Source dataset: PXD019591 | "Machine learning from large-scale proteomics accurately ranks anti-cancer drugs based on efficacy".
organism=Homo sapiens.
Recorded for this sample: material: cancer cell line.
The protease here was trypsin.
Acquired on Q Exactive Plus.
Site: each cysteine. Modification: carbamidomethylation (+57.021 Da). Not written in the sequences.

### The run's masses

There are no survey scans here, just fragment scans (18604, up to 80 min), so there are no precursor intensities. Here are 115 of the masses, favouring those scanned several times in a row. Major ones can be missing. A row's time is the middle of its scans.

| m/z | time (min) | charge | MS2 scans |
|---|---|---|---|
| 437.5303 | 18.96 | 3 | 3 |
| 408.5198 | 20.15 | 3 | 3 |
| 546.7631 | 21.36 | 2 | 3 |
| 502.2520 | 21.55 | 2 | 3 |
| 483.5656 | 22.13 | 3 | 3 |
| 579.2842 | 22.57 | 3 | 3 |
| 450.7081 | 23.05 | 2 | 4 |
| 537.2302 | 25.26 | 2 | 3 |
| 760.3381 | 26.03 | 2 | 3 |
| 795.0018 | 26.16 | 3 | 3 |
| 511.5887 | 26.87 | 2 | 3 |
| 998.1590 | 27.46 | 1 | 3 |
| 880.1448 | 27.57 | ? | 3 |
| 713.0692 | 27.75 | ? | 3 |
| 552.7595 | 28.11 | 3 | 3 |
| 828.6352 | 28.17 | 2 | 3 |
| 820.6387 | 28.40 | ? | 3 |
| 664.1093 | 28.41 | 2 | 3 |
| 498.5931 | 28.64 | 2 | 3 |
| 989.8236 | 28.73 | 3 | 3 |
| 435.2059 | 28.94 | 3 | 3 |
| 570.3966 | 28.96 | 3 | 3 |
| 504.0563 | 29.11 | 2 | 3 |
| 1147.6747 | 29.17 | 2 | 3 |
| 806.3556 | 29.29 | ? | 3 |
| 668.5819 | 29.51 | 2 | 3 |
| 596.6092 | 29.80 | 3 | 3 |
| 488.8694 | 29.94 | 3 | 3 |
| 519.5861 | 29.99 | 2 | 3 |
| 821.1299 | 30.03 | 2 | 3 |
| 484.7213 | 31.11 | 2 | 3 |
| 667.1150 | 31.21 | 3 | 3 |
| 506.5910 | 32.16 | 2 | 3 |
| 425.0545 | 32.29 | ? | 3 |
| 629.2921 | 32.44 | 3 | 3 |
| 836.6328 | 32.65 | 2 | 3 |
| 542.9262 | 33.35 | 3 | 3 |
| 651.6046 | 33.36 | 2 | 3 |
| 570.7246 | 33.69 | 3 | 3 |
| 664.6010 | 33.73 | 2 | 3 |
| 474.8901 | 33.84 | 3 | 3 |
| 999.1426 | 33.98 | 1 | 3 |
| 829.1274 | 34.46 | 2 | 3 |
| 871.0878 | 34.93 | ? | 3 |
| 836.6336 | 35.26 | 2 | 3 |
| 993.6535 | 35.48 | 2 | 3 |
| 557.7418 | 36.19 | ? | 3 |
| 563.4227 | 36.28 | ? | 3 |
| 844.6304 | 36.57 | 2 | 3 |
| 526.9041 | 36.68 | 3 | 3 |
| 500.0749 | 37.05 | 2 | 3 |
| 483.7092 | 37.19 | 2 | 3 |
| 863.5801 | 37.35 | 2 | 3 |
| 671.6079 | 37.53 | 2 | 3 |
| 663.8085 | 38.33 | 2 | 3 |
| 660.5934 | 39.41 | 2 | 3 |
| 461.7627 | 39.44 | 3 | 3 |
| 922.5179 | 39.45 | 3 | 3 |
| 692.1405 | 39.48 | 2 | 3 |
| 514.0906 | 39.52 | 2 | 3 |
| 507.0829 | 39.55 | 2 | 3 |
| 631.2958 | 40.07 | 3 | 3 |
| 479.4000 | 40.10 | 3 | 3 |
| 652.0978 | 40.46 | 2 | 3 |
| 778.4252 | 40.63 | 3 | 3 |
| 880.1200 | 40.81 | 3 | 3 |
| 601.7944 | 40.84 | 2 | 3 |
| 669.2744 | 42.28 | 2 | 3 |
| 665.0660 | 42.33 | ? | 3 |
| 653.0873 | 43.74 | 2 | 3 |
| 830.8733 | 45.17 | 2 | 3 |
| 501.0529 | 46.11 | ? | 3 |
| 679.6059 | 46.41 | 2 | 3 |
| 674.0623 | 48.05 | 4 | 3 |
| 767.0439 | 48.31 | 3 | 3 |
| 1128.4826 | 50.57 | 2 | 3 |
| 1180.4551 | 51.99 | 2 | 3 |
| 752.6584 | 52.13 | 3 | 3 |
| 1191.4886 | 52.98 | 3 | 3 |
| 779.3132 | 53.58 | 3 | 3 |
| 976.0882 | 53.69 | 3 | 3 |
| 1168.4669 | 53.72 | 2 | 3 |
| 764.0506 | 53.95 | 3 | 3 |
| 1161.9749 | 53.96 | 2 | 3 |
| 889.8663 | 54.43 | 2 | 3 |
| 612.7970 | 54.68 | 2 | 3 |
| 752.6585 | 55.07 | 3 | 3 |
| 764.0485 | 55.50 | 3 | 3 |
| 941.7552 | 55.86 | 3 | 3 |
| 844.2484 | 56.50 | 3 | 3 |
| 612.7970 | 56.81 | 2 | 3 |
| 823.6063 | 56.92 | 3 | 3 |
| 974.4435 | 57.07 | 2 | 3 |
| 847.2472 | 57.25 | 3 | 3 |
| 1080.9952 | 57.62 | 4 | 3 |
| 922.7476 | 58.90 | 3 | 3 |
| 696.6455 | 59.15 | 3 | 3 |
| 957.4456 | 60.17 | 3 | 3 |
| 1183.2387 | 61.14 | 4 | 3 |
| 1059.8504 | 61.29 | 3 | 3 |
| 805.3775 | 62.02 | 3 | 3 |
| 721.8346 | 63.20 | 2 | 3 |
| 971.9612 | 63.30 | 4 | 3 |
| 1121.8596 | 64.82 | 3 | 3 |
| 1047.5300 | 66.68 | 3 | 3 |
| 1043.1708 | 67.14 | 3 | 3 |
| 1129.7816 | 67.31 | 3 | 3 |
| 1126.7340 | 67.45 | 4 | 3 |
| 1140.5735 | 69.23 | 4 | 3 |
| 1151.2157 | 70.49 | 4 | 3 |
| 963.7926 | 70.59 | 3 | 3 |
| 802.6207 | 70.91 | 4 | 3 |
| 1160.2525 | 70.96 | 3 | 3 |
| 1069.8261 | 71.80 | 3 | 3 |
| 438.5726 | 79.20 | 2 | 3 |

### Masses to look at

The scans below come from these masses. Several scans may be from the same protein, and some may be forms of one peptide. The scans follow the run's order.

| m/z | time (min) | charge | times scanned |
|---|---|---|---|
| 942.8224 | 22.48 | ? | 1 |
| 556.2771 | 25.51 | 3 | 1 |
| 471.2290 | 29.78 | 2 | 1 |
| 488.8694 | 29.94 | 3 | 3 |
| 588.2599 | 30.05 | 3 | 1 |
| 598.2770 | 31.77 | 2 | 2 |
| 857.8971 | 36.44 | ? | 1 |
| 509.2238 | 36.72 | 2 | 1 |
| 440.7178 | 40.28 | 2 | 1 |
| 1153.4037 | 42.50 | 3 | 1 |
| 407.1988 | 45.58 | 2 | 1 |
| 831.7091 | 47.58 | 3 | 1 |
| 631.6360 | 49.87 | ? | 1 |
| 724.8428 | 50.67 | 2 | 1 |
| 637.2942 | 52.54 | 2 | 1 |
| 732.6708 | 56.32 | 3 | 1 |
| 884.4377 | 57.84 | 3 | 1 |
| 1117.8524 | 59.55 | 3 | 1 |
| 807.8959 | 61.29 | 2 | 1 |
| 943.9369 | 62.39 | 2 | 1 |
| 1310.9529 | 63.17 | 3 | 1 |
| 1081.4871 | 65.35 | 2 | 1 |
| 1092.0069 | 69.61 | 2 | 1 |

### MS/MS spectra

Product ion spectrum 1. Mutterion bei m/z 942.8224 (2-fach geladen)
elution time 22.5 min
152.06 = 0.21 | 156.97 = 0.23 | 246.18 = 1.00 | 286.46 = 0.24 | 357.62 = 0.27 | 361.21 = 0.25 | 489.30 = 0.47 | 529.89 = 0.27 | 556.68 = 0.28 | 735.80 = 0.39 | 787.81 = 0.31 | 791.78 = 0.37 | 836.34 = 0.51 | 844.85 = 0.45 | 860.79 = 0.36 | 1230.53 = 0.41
Peak assignments: {"246.18": "y2", "361.21": "y3", "489.30": "y4"}
Match: NSQEDS[Phospho]EDS[Phospho]EDKDVK
Confidence in the match: outside chance
Not ruled out: NS[Phospho]QEDSEDS[Phospho]EDKDVK (outside chance); NS[Phospho]QEDS[Phospho]EDSEDKDVK (outside chance)
The fragments leave the site open.
Source protein: Nuclear ubiquitous casein and cyclin-dependent kinase substrate 1 (NUCKS1, Q9H1E3), if the peptide is right

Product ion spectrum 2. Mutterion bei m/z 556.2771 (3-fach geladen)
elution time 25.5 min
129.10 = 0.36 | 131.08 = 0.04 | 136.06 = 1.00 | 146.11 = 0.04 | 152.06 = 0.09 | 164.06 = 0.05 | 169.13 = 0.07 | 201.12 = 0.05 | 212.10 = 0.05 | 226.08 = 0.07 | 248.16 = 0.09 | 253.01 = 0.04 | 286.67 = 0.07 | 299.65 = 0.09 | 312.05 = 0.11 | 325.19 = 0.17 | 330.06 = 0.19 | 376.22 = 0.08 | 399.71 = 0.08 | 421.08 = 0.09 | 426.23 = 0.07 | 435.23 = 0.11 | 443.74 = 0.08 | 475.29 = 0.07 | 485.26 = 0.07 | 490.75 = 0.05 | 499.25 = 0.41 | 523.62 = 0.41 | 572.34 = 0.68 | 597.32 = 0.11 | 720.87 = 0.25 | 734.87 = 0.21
Peak assignments: {"129.10": "y1-18", "201.12": "internal LS", "248.16": "y2", "286.67": "y5^2", "299.65": "b5-98^2", "325.19": "internal QPV", "376.22": "y3", "399.71": "b7-98^2", "426.23": "internal PVQT", "435.23": "b8-98^2", "475.29": "y4", "499.25": "b9-98^2", "523.62": "parent-98^3", "572.34": "y5", "597.32": "b11-98^2", "720.87": "y13-98^2"}
Match: KS[Phospho]REDLSAQPVQTK
Confidence in the match: favoured
Not ruled out: KSREDLS[Phospho]AQPVQTK (outside chance)
The fragments leave the site open.
Source protein: Tight junction protein 1 (TJP1, Q07157)

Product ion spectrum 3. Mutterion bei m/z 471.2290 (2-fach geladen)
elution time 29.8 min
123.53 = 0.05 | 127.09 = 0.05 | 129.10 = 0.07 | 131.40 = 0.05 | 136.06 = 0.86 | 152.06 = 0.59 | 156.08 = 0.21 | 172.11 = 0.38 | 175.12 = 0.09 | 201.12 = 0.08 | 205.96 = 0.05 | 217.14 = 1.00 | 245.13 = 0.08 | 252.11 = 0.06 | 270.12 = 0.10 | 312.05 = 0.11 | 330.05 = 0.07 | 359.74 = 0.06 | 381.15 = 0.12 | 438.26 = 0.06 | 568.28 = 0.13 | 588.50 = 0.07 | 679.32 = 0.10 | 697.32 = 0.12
Peak assignments: -
Match: unknown

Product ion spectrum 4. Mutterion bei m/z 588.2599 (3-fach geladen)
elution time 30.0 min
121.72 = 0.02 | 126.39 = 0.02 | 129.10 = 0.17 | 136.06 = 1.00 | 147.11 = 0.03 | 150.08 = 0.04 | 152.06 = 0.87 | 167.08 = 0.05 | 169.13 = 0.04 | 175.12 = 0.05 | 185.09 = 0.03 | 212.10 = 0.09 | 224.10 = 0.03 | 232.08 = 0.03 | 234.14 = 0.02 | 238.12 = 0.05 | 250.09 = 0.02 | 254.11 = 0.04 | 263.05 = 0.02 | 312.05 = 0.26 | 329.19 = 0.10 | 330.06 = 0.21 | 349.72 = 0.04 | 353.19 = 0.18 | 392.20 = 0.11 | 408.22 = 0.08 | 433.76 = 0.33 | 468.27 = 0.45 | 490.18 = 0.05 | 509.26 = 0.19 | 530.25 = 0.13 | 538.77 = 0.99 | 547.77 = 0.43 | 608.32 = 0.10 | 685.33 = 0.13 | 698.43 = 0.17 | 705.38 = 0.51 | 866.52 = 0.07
Peak assignments: {"129.10": "y1-18", "147.11": "y1", "167.08": "b2-98", "234.14": "y2", "254.11": "b3-98", "353.19": "y7^2", "408.22": "y8-18^2", "509.26": "y5", "608.32": "y6", "705.38": "y7"}
Match: S[Phospho]PSVS[Phospho]PSKQPVSTSSK
Confidence in the match: uncertain
Not ruled out: SPS[Phospho]VS[Phospho]PSKQPVSTSSK (outside chance); SPSVS[Phospho]PS[Phospho]KQPVSTSSK (outside chance); S[Phospho]PSVSPS[Phospho]KQPVSTSSK (outside chance)
The fragments leave the site open.
Source protein: Syndetin (VPS50, Q96JG6)

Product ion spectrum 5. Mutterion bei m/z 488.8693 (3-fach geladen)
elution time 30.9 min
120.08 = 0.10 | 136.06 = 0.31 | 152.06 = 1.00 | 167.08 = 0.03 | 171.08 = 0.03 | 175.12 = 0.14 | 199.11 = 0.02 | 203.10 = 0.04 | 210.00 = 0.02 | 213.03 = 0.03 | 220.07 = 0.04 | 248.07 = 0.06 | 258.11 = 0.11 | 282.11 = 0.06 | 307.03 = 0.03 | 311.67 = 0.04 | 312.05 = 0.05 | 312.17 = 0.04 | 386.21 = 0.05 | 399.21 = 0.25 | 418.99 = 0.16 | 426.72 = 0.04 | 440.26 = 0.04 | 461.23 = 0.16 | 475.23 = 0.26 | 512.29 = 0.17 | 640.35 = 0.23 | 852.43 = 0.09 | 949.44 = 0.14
Peak assignments: {"175.12": "y1", "220.07": "a2", "248.07": "b2", "311.67": "y5-18^2", "399.21": "y3", "426.72": "y7^2", "461.23": "y8-98^2", "512.29": "y4", "640.35": "y5", "852.43": "y7"}
Match: SCTPS[Phospho]PDQISHR
Confidence in the match: probable
Not ruled out: SCT[Phospho]PSPDQISHR (outside chance)
The fragments leave the site open.
Source protein: Zinc finger CCCH-type antiviral protein 1 (ZC3HAV1, Q7Z2W4)

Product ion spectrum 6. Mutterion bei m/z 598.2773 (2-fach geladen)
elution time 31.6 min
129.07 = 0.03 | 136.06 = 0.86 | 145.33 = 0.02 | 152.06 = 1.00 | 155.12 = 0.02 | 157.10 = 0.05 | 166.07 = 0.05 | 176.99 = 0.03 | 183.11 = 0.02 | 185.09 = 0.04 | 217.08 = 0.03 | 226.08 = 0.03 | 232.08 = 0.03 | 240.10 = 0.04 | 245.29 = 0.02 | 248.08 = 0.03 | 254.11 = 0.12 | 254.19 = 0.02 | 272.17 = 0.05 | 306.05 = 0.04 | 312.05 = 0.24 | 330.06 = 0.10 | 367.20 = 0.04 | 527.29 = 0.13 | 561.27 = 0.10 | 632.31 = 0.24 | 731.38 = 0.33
Peak assignments: {"157.10": "a2", "185.09": "b2", "254.11": "b3-98", "367.20": "b4-98", "561.27": "y5", "632.31": "y6", "731.38": "y7"}
Match: SPS[Phospho]IVASNQGR
Confidence in the match: favoured
Not ruled out: S[Phospho]PSIVASNQGR (outside chance)
The fragments leave the site open.
Source protein: Actin filament-associated protein 1-like 1 (AFAP1L1, Q8TED9)

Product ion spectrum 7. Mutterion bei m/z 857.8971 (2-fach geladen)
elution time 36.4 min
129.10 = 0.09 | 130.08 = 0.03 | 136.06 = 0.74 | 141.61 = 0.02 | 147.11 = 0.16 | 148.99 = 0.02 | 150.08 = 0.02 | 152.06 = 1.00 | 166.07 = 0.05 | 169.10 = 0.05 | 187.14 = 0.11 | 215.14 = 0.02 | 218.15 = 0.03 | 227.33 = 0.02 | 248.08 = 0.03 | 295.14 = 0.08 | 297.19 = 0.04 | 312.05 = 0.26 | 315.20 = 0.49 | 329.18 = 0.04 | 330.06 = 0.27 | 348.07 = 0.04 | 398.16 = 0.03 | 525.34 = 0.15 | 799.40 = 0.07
Peak assignments: {"129.10": "y1-18", "130.08": "y1-17", "147.11": "y1", "218.15": "y2", "297.19": "y3-18", "315.20": "y3"}
Match: KS[Phospho]PPTTM[Oxidation]LLPAS[Phospho]PAK
Confidence in the match: uncertain
Not ruled out: none
Source protein: HMG domain-containing protein 4 (HMGXB4, Q9UGU5), if the peptide is right

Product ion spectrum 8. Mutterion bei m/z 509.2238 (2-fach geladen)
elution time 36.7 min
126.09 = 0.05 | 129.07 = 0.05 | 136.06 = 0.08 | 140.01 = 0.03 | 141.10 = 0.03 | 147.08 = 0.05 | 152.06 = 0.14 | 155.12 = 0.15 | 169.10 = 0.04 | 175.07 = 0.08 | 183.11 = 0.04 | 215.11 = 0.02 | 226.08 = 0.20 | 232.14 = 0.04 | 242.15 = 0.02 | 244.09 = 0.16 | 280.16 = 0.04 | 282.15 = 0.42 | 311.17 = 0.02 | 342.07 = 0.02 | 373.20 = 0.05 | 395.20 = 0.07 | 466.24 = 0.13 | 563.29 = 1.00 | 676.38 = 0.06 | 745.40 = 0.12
Peak assignments: {"141.10": "internal PA-28", "147.08": "a2", "169.10": "internal PA", "175.07": "b2", "215.11": "y2-17", "232.14": "y2", "244.09": "b3-98", "282.15": "y5^2", "342.07": "b3", "373.20": "y7-98^2", "395.20": "y3", "466.24": "y4", "563.29": "y5", "676.38": "y6", "745.40": "y7-98"}
Match: SSS[Phospho]LPAYGR
Confidence in the match: secure
Not ruled out: none
Source protein: Dematin (DMTN, Q08495)

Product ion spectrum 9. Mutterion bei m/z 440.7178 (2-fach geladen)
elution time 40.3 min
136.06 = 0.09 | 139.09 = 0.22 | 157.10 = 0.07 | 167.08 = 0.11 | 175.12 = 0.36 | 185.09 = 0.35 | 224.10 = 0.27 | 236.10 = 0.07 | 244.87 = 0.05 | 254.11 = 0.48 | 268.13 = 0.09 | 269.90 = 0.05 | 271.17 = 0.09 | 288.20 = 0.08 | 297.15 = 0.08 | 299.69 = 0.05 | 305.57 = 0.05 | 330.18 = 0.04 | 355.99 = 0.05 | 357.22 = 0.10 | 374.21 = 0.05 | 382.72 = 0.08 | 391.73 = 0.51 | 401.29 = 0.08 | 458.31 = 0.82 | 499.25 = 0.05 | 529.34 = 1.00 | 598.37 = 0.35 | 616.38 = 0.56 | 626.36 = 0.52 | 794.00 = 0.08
Peak assignments: {"157.10": "internal PS-28", "167.08": "b2-98", "175.12": "y1", "185.09": "internal PS", "254.11": "b3-98", "271.17": "y2-17", "288.20": "y2", "299.69": "y6-18^2", "357.22": "y7^2", "391.73": "parent-98^2", "401.29": "y3", "458.31": "y4", "529.34": "y5", "598.37": "y6-18", "616.38": "y6"}
Match: S[Phospho]PSAGILR
Confidence in the match: secure
Not ruled out: none
Source protein: Cell division cycle-associated protein 3 (CDCA3, Q99618)

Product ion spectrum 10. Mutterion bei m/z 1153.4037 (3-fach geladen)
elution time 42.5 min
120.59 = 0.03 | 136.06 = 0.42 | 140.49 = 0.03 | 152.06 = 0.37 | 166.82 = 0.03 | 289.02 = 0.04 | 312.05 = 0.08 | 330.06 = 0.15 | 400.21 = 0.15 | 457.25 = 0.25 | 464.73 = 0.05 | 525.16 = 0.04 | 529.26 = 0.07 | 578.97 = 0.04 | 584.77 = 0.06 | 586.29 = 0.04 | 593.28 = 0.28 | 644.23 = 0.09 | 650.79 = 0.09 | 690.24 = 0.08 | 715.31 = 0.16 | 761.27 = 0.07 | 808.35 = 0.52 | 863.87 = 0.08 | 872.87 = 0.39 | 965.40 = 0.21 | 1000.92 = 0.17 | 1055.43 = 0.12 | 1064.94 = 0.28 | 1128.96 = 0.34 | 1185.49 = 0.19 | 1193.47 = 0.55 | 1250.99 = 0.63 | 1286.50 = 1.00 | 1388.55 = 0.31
Peak assignments: {"400.21": "y8^2", "457.25": "y5", "464.73": "y9^2", "584.77": "y11-17^2", "586.29": "y6", "593.28": "y11^2", "650.79": "y12^2", "690.24": "b7-98", "715.31": "y13^2", "761.27": "b8-98", "808.35": "y15^2", "863.87": "y16-18^2", "872.87": "y16^2", "1064.94": "y20-98^2"}
Match: DGES[Phospho]DGFADEEES[Phospho]GEEGEEDQEEGREPGAGR
Confidence in the match: probable
Not ruled out: none
Source protein: Nestin (NES, P48681)

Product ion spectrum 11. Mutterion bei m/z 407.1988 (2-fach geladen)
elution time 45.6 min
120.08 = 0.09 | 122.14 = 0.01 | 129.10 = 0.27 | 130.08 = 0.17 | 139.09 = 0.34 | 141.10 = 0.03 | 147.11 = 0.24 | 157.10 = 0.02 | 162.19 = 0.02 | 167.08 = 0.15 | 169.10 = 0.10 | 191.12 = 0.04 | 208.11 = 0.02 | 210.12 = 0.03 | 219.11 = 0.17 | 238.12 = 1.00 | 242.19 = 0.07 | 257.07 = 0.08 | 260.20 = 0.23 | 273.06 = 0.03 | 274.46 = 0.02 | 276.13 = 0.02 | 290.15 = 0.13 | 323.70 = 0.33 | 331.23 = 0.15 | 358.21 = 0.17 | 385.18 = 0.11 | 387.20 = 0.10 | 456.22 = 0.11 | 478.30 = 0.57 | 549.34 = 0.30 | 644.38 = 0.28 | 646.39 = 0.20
Peak assignments: {"120.08": "imm(F)", "129.10": "y1-18", "130.08": "y1-17", "141.10": "internal PA-28", "147.11": "y1", "167.08": "b2-98", "169.10": "internal PA", "191.12": "internal AF-28", "219.11": "internal AF", "238.12": "b3-98", "242.19": "y2-18", "260.20": "y2", "290.15": "internal AFA", "323.70": "y6^2", "331.23": "y3", "358.21": "parent-98^2", "385.18": "b4-98", "387.20": "internal PAFA", "456.22": "b5-98", "478.30": "y4", "549.34": "y5", "646.39": "y6"}
Match: S[Phospho]PAFALK
Confidence in the match: secure
Not ruled out: none
Source protein: Targeting protein for Xklp2 (TPX2, Q9ULW0)

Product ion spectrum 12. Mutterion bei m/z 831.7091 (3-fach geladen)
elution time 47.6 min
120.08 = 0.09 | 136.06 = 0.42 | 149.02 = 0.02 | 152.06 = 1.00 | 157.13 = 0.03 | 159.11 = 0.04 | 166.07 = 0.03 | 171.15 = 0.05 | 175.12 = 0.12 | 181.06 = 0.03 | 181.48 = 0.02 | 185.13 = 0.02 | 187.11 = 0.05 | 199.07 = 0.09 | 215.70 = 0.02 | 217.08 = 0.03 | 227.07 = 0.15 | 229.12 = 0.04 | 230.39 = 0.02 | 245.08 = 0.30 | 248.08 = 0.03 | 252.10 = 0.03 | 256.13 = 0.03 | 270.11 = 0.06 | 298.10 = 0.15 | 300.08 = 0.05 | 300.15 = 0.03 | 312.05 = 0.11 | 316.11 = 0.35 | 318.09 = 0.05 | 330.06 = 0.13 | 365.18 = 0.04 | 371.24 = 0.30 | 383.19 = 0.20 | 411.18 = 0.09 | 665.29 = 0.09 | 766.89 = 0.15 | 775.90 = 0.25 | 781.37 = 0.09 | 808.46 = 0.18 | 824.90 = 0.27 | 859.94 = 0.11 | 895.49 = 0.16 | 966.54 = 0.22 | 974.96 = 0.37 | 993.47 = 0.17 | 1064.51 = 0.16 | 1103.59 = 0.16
Peak assignments: {"157.13": "internal AL-28", "159.11": "internal SV-28", "175.12": "y1", "185.13": "internal AL", "187.11": "internal SV", "217.08": "a2", "227.07": "b2-18", "229.12": "internal LD", "245.08": "b2", "256.13": "internal ASP", "298.10": "b3-18", "300.08": "internal DDS-18", "300.15": "internal DAL", "316.11": "b3", "318.09": "internal DDS", "371.24": "y3", "411.18": "b4-18", "775.90": "y16-98^2", "781.37": "y15^2", "808.46": "y8-98", "895.49": "y9-98", "993.47": "y9", "1064.51": "y10", "1103.59": "y11-98"}
Match: EDALDDSVSSSSVHASPLASS[Phospho]PVR
Confidence in the match: favoured
Not ruled out: EDALDDSVSSSSVHASPLAS[Phospho]SPVR (outside chance)
The fragments leave the site open.
Source protein: E3 SUMO-protein ligase RanBP2 (RANBP2, P49792) (or a close relative)

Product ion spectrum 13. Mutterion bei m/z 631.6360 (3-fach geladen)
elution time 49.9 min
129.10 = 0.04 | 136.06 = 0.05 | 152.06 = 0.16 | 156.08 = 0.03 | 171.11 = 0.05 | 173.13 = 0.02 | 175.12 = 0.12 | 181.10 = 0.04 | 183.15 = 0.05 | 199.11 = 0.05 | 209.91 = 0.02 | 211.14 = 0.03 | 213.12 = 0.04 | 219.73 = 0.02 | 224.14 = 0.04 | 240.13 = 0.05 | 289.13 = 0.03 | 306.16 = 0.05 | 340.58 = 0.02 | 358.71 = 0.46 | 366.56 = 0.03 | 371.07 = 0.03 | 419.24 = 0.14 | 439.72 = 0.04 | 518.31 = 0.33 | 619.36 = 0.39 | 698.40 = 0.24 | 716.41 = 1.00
Peak assignments: {"171.11": "internal PT-28", "175.12": "y1", "181.10": "internal PT-18", "183.15": "internal LP-28", "199.11": "internal PT", "211.14": "internal LP", "240.13": "b3-18", "289.13": "y2-17", "306.16": "y2", "358.71": "y6^2", "419.24": "y3", "518.31": "y4", "619.36": "y5", "698.40": "y6-18", "716.41": "y6"}
Match: GSLQAHDTS[Phospho]SLPTVIMR
Confidence in the match: outside chance
Not ruled out: GSLQAHDTSS[Phospho]LPTVIMR (outside chance); GSLQAHDT[Phospho]SSLPTVIMR (outside chance); GS[Phospho]LQAHDTSSLPTVIMR (outside chance)
The fragments leave the site open.
Source protein: A-kinase anchor protein 13 (AKAP13, Q12802)

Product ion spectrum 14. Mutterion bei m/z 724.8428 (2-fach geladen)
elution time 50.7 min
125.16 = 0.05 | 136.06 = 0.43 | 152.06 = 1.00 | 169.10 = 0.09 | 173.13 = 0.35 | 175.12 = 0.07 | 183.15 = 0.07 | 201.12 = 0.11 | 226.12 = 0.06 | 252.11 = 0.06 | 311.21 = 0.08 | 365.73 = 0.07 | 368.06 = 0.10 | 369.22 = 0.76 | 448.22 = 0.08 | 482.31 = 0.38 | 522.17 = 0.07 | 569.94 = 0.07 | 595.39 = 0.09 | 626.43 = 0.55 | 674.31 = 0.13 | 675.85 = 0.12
Peak assignments: {"169.10": "b2", "175.12": "y1", "226.12": "b3", "674.31": "y6", "675.85": "parent-98^2"}
Match: APGLGVLS[Phospho]PSGEER
Confidence in the match: probable
Not ruled out: none
Source protein: Myosin light chain kinase, smooth muscle (MYLK, Q15746)

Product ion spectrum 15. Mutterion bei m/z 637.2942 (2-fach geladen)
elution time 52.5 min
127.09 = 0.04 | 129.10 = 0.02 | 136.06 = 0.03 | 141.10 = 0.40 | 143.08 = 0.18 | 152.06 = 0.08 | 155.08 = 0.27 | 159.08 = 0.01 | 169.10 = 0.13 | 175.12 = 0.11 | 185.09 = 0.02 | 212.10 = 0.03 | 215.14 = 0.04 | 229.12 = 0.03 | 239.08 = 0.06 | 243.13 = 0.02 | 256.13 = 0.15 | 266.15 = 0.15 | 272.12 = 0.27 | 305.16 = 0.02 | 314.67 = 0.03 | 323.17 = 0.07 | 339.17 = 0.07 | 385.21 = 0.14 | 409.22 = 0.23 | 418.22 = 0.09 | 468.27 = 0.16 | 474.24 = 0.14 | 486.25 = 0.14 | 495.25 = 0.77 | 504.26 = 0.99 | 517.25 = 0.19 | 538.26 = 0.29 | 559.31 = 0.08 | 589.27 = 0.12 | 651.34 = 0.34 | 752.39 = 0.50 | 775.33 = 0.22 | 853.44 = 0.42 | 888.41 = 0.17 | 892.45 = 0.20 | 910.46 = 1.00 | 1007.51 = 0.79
Peak assignments: {"127.09": "internal PG-28", "155.08": "internal PG", "159.08": "internal GT", "169.10": "b2-98", "175.12": "y1", "215.14": "internal TL", "239.08": "a2", "243.13": "internal LE", "256.13": "internal PGT", "266.15": "b3-98", "305.16": "y2-17", "323.17": "b4-98", "409.22": "y3", "418.22": "y7-18^2", "495.25": "y9-18^2", "504.26": "y9^2", "538.26": "y4", "651.34": "y5", "752.39": "y6", "853.44": "y7", "892.45": "y8-18", "910.46": "y8", "1007.51": "y9"}
Match: S[Phospho]VPGTTLESFR
Confidence in the match: secure
Not ruled out: none
Source protein: Rho guanine nucleotide exchange factor 28 (ARHGEF28, Q8N1W1)

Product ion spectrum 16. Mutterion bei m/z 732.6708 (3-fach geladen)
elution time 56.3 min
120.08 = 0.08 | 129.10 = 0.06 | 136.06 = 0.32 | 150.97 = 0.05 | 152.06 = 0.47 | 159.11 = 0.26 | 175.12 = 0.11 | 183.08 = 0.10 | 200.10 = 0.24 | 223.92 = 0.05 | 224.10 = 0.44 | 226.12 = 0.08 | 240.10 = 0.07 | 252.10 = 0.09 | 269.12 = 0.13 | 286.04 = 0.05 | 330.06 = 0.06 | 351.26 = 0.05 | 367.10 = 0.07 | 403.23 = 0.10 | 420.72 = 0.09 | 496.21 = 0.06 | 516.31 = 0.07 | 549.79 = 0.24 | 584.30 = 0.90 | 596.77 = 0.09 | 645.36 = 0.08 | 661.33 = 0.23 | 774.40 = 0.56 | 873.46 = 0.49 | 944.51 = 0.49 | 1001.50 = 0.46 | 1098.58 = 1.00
Peak assignments: {"175.12": "y1", "200.10": "internal AQ", "226.12": "internal PGA", "367.10": "internal AQS[Phospho]", "403.23": "y3", "516.31": "y4", "549.79": "y10^2", "584.30": "y11-98^2", "645.36": "y5", "774.40": "y6", "873.46": "y7", "944.51": "y8", "1098.58": "y10"}
Match: MADWARAQS[Phospho]PGAVEEILDR as its M+1 isotope
Confidence in the match: secure
Not ruled out: none
Source protein: BET1-like protein (BET1L, Q9NYM9)

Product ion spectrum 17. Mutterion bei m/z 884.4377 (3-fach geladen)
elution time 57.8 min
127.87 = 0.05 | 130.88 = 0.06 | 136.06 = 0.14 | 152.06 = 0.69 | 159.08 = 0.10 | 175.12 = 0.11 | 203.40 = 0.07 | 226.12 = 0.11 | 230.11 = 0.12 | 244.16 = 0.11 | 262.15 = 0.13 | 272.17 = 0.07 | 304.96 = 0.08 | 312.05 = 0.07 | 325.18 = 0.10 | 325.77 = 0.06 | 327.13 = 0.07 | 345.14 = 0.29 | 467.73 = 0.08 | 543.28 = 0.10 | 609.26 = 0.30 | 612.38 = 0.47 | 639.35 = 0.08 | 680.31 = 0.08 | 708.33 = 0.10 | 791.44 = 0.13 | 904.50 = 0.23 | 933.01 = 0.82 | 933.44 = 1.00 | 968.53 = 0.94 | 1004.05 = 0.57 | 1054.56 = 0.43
Peak assignments: {"159.08": "b2", "175.12": "y1", "226.12": "internal AGP", "230.11": "b3", "325.18": "internal PGAV", "327.13": "b4-18", "345.14": "b4", "612.38": "y6", "904.50": "y16-98^2", "933.01": "y17-98^2", "968.53": "y18-98^2", "1004.05": "y19-98^2", "1054.56": "y20-98^2"}
Match: TGADTTAAGPLFQQRPYPS[Phospho]PGAVLR
Confidence in the match: probable
Not ruled out: none
Source protein: Polyglutamine-binding protein 1 (PQBP1, O60828)

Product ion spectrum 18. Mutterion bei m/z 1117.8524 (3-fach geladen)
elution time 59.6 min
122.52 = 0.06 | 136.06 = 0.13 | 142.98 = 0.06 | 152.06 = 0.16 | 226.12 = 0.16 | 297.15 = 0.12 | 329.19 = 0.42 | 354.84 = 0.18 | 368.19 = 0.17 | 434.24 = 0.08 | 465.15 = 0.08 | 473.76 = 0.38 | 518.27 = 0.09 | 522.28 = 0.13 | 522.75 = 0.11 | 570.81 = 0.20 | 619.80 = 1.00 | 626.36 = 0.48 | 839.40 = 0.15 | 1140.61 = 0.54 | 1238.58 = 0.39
Peak assignments: {"226.12": "internal QP", "297.15": "internal AQP", "329.19": "y3", "368.19": "internal AAQP", "473.76": "y10-98^2", "522.28": "y11-98^2", "522.75": "y10^2", "570.81": "y12-98^2", "619.80": "y12^2", "626.36": "y6", "839.40": "b9-98", "1140.61": "y12-98", "1238.58": "y12"}
Match: TVCGS[Phospho]PLAAQPSPSAELPQAAPPPPGS[Phospho]PSLPGR
Confidence in the match: uncertain
Not ruled out: TVCGSPLAAQPS[Phospho]PSAELPQAAPPPPGS[Phospho]PSLPGR (outside chance); T[Phospho]VCGSPLAAQPSPSAELPQAAPPPPGS[Phospho]PSLPGR (outside chance)
The fragments leave the site open.
Source protein: Myocardin-related transcription factor A (MRTFA, Q969V6), if the peptide is right

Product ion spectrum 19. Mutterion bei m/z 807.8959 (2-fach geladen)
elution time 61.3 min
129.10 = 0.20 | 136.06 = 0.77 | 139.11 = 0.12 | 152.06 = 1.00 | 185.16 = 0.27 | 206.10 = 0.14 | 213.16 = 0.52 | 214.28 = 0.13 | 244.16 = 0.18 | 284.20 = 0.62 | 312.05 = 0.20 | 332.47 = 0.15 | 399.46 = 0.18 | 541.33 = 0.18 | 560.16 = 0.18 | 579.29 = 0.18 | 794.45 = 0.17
Peak assignments: {"129.10": "y1-18", "185.16": "a2", "213.16": "b2", "244.16": "y2", "284.20": "b3", "541.33": "y5"}
Match: IVALMDTYS[Phospho]PSLPK
Confidence in the match: favoured
Not ruled out: IVALMDT[Phospho]YSPSLPK (outside chance)
The fragments leave the site open.
Source protein: Ankyrin repeat and SAM domain-containing protein 3 (ANKS3, Q6ZW76)

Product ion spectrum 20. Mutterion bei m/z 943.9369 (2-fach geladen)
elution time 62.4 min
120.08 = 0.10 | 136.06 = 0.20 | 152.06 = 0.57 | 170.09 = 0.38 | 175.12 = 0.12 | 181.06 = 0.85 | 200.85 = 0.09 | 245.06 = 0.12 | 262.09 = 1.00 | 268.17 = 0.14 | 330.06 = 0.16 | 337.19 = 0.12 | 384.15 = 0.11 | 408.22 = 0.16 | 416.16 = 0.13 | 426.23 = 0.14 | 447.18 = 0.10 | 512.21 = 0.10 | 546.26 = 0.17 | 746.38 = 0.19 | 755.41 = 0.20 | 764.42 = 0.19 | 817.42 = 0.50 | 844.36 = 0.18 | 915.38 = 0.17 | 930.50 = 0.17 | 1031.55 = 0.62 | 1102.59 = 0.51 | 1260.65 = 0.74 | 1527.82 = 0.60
Peak assignments: {"175.12": "y1", "245.06": "b2-17", "262.09": "b2", "268.17": "internal PGL", "416.16": "b4", "512.21": "b5-17", "546.26": "y6-98", "746.38": "y8-98", "764.42": "y17-98^2", "817.42": "y9-98", "844.36": "y8", "915.38": "y9", "930.50": "y10-98", "1031.55": "y11-98", "1102.59": "y12-98", "1260.65": "y14-98", "1527.82": "y17-98"}
Match: NM[Oxidation]PGLSAATLASLGGTSS[Phospho]R
Confidence in the match: uncertain
Not ruled out: NM[Oxidation]PGLSAATLASLGGTS[Phospho]SR (outside chance); NM[Oxidation]PGLSAATLASLGGT[Phospho]SSR (outside chance)
The fragments leave the site open.
Source protein: Leucine-rich repeat flightless-interacting protein 1 (LRRFIP1, Q32MZ4)

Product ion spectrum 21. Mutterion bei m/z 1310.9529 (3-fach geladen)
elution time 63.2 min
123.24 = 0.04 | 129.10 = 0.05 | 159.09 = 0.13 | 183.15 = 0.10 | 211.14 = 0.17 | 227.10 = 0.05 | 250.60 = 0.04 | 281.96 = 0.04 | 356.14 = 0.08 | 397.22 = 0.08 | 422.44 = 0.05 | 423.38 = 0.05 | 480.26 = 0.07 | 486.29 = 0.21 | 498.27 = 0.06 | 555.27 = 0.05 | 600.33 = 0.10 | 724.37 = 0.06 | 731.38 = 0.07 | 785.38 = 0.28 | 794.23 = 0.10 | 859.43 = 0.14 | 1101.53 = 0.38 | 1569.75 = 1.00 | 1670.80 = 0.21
Peak assignments: {"129.10": "y1-18", "183.15": "internal PL-28", "211.14": "internal PL", "227.10": "internal PE", "356.14": "internal PEE", "397.22": "internal PLW", "486.29": "y4", "498.27": "internal PLWT", "600.33": "y5", "724.37": "internal PLWTPE", "731.38": "y6", "785.38": "y14^2", "859.43": "y8", "1101.53": "y10", "1569.75": "y14", "1670.80": "y15"}
Match: SAGQENLETLKS[Phospho]PETQAPLWTPEEINQGAMNPLEK
Confidence in the match: uncertain
Not ruled out: S[Phospho]AGQENLETLKSPETQAPLWTPEEINQGAMNPLEK (outside chance); SAGQENLETLKSPET[Phospho]QAPLWTPEEINQGAMNPLEK (outside chance); SAGQENLET[Phospho]LKSPETQAPLWTPEEINQGAMNPLEK (outside chance)
The fragments leave the site open.
Source protein: Nestin (NES, P48681), if the peptide is right

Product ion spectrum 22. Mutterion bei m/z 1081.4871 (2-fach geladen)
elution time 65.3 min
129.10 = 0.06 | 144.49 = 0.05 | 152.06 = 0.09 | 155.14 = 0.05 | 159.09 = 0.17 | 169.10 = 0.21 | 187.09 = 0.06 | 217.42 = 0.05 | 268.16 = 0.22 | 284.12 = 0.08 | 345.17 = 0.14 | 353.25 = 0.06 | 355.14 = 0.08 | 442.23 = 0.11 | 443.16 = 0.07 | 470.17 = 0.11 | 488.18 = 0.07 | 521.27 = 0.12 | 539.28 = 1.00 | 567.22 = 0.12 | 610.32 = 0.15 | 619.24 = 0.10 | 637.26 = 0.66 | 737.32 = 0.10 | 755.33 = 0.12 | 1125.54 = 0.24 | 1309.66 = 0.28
Peak assignments: {"129.10": "y1-18", "159.09": "imm(W)", "169.10": "internal PA", "268.16": "internal PAV", "284.12": "internal DPA", "345.17": "y3-98", "355.14": "b3-18", "442.23": "y4-98", "443.16": "y3", "470.17": "b4-18", "488.18": "b4", "539.28": "y5-98", "567.22": "b5-18", "610.32": "y6-98", "619.24": "y5-18", "637.26": "y5", "737.32": "b7-18", "755.33": "b7", "1125.54": "y11-98", "1309.66": "y13-98"}
Match: EGWDPAVLASEGLEAPPS[Phospho]EK
Confidence in the match: probable
Not ruled out: none
Source protein: Nestin (NES, P48681)

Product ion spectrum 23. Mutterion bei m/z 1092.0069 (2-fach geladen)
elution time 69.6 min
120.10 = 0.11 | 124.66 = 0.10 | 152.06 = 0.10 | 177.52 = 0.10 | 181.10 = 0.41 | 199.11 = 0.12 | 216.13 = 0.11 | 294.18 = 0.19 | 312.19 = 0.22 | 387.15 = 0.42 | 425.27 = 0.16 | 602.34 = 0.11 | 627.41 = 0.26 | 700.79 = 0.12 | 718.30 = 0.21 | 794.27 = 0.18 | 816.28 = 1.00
Peak assignments: {"199.11": "b2-17", "216.13": "b2", "294.18": "internal PTL-18", "312.19": "internal PTL", "425.27": "internal PTLL", "627.41": "y6", "718.30": "b8-98", "816.28": "b8"}
Match: KSS[Phospho]SSSGDPSSDPLGSPTLLAL
Confidence in the match: outside chance
Not ruled out: KSSS[Phospho]SSGDPSSDPLGSPTLLAL (outside chance); KSSSSS[Phospho]GDPSSDPLGSPTLLAL (outside chance); KSSSS[Phospho]SGDPSSDPLGSPTLLAL (outside chance)
The fragments leave the site open.
Source protein: Fos-related antigen 1 (FOSL1, P15407), if the peptide is right

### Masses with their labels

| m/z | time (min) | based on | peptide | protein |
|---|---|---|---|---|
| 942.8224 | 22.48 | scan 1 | NSQEDS[Phospho]EDS[Phospho]EDKDVK (only a guess) | NUCKS1, if the peptide is right |
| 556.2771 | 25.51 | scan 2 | KS[Phospho]REDLSAQPVQTK (site uncertain) | TJP1 |
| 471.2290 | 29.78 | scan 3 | unassigned | - |
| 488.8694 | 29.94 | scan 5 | SCTPS[Phospho]PDQISHR (site uncertain) | ZC3HAV1 |
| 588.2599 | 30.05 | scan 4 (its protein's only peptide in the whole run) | S[Phospho]PSVS[Phospho]PSKQPVSTSSK (site uncertain) | VPS50 (rests on one peptide) |
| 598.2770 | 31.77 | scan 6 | SPS[Phospho]IVASNQGR (site uncertain) | AFAP1L1 |
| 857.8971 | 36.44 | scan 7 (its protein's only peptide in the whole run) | KS[Phospho]PPTTM[Oxidation]LLPAS[Phospho]PAK (only a guess) | HMGXB4, if the peptide is right (rests on one peptide) |
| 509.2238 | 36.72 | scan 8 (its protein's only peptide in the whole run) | SSS[Phospho]LPAYGR | DMTN (rests on one peptide) |
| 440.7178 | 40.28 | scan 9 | S[Phospho]PSAGILR | CDCA3 |
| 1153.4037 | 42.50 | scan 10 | DGES[Phospho]DGFADEEES[Phospho]GEEGEEDQEEGREPGAGR | NES |
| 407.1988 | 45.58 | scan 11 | S[Phospho]PAFALK | TPX2 |
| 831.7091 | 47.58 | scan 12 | EDALDDSVSSSSVHASPLASS[Phospho]PVR (site uncertain) | RANBP2 (or a close relative) |
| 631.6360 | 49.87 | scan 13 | GSLQAHDTS[Phospho]SLPTVIMR (site uncertain) | AKAP13 |
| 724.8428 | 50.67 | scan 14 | APGLGVLS[Phospho]PSGEER | MYLK |
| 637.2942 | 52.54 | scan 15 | S[Phospho]VPGTTLESFR | ARHGEF28 |
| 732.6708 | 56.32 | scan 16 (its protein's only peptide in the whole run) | MADWARAQS[Phospho]PGAVEEILDR as its M+1 isotope | BET1L (rests on one peptide) |
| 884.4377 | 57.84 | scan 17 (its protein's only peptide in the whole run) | TGADTTAAGPLFQQRPYPS[Phospho]PGAVLR | PQBP1 (rests on one peptide) |
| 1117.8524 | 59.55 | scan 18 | TVCGS[Phospho]PLAAQPSPSAELPQAAPPPPGS[Phospho]PSLPGR (only a guess) | MRTFA, if the peptide is right |
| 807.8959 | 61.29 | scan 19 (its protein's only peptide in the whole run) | IVALMDTYS[Phospho]PSLPK (site uncertain) | ANKS3 (rests on one peptide) |
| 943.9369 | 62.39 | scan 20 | NM[Oxidation]PGLSAATLASLGGTSS[Phospho]R (site uncertain) | LRRFIP1 |
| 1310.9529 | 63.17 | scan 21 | SAGQENLETLKS[Phospho]PETQAPLWTPEEINQGAMNPLEK (only a guess) | NES, if the peptide is right |
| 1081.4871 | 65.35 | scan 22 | EGWDPAVLASEGLEAPPS[Phospho]EK | NES |
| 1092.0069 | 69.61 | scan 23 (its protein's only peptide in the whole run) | KSS[Phospho]SSSGDPSSDPLGSPTLLAL (only a guess) | FOSL1, if the peptide is right (rests on one peptide) |

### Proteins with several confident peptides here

- Scans 10 and 22: 2 peptides of Nestin (NES, P48681). These scans cover residues 1330-1349 and 1406-1436 of its 1621 residues. Scan 21 may belong here too.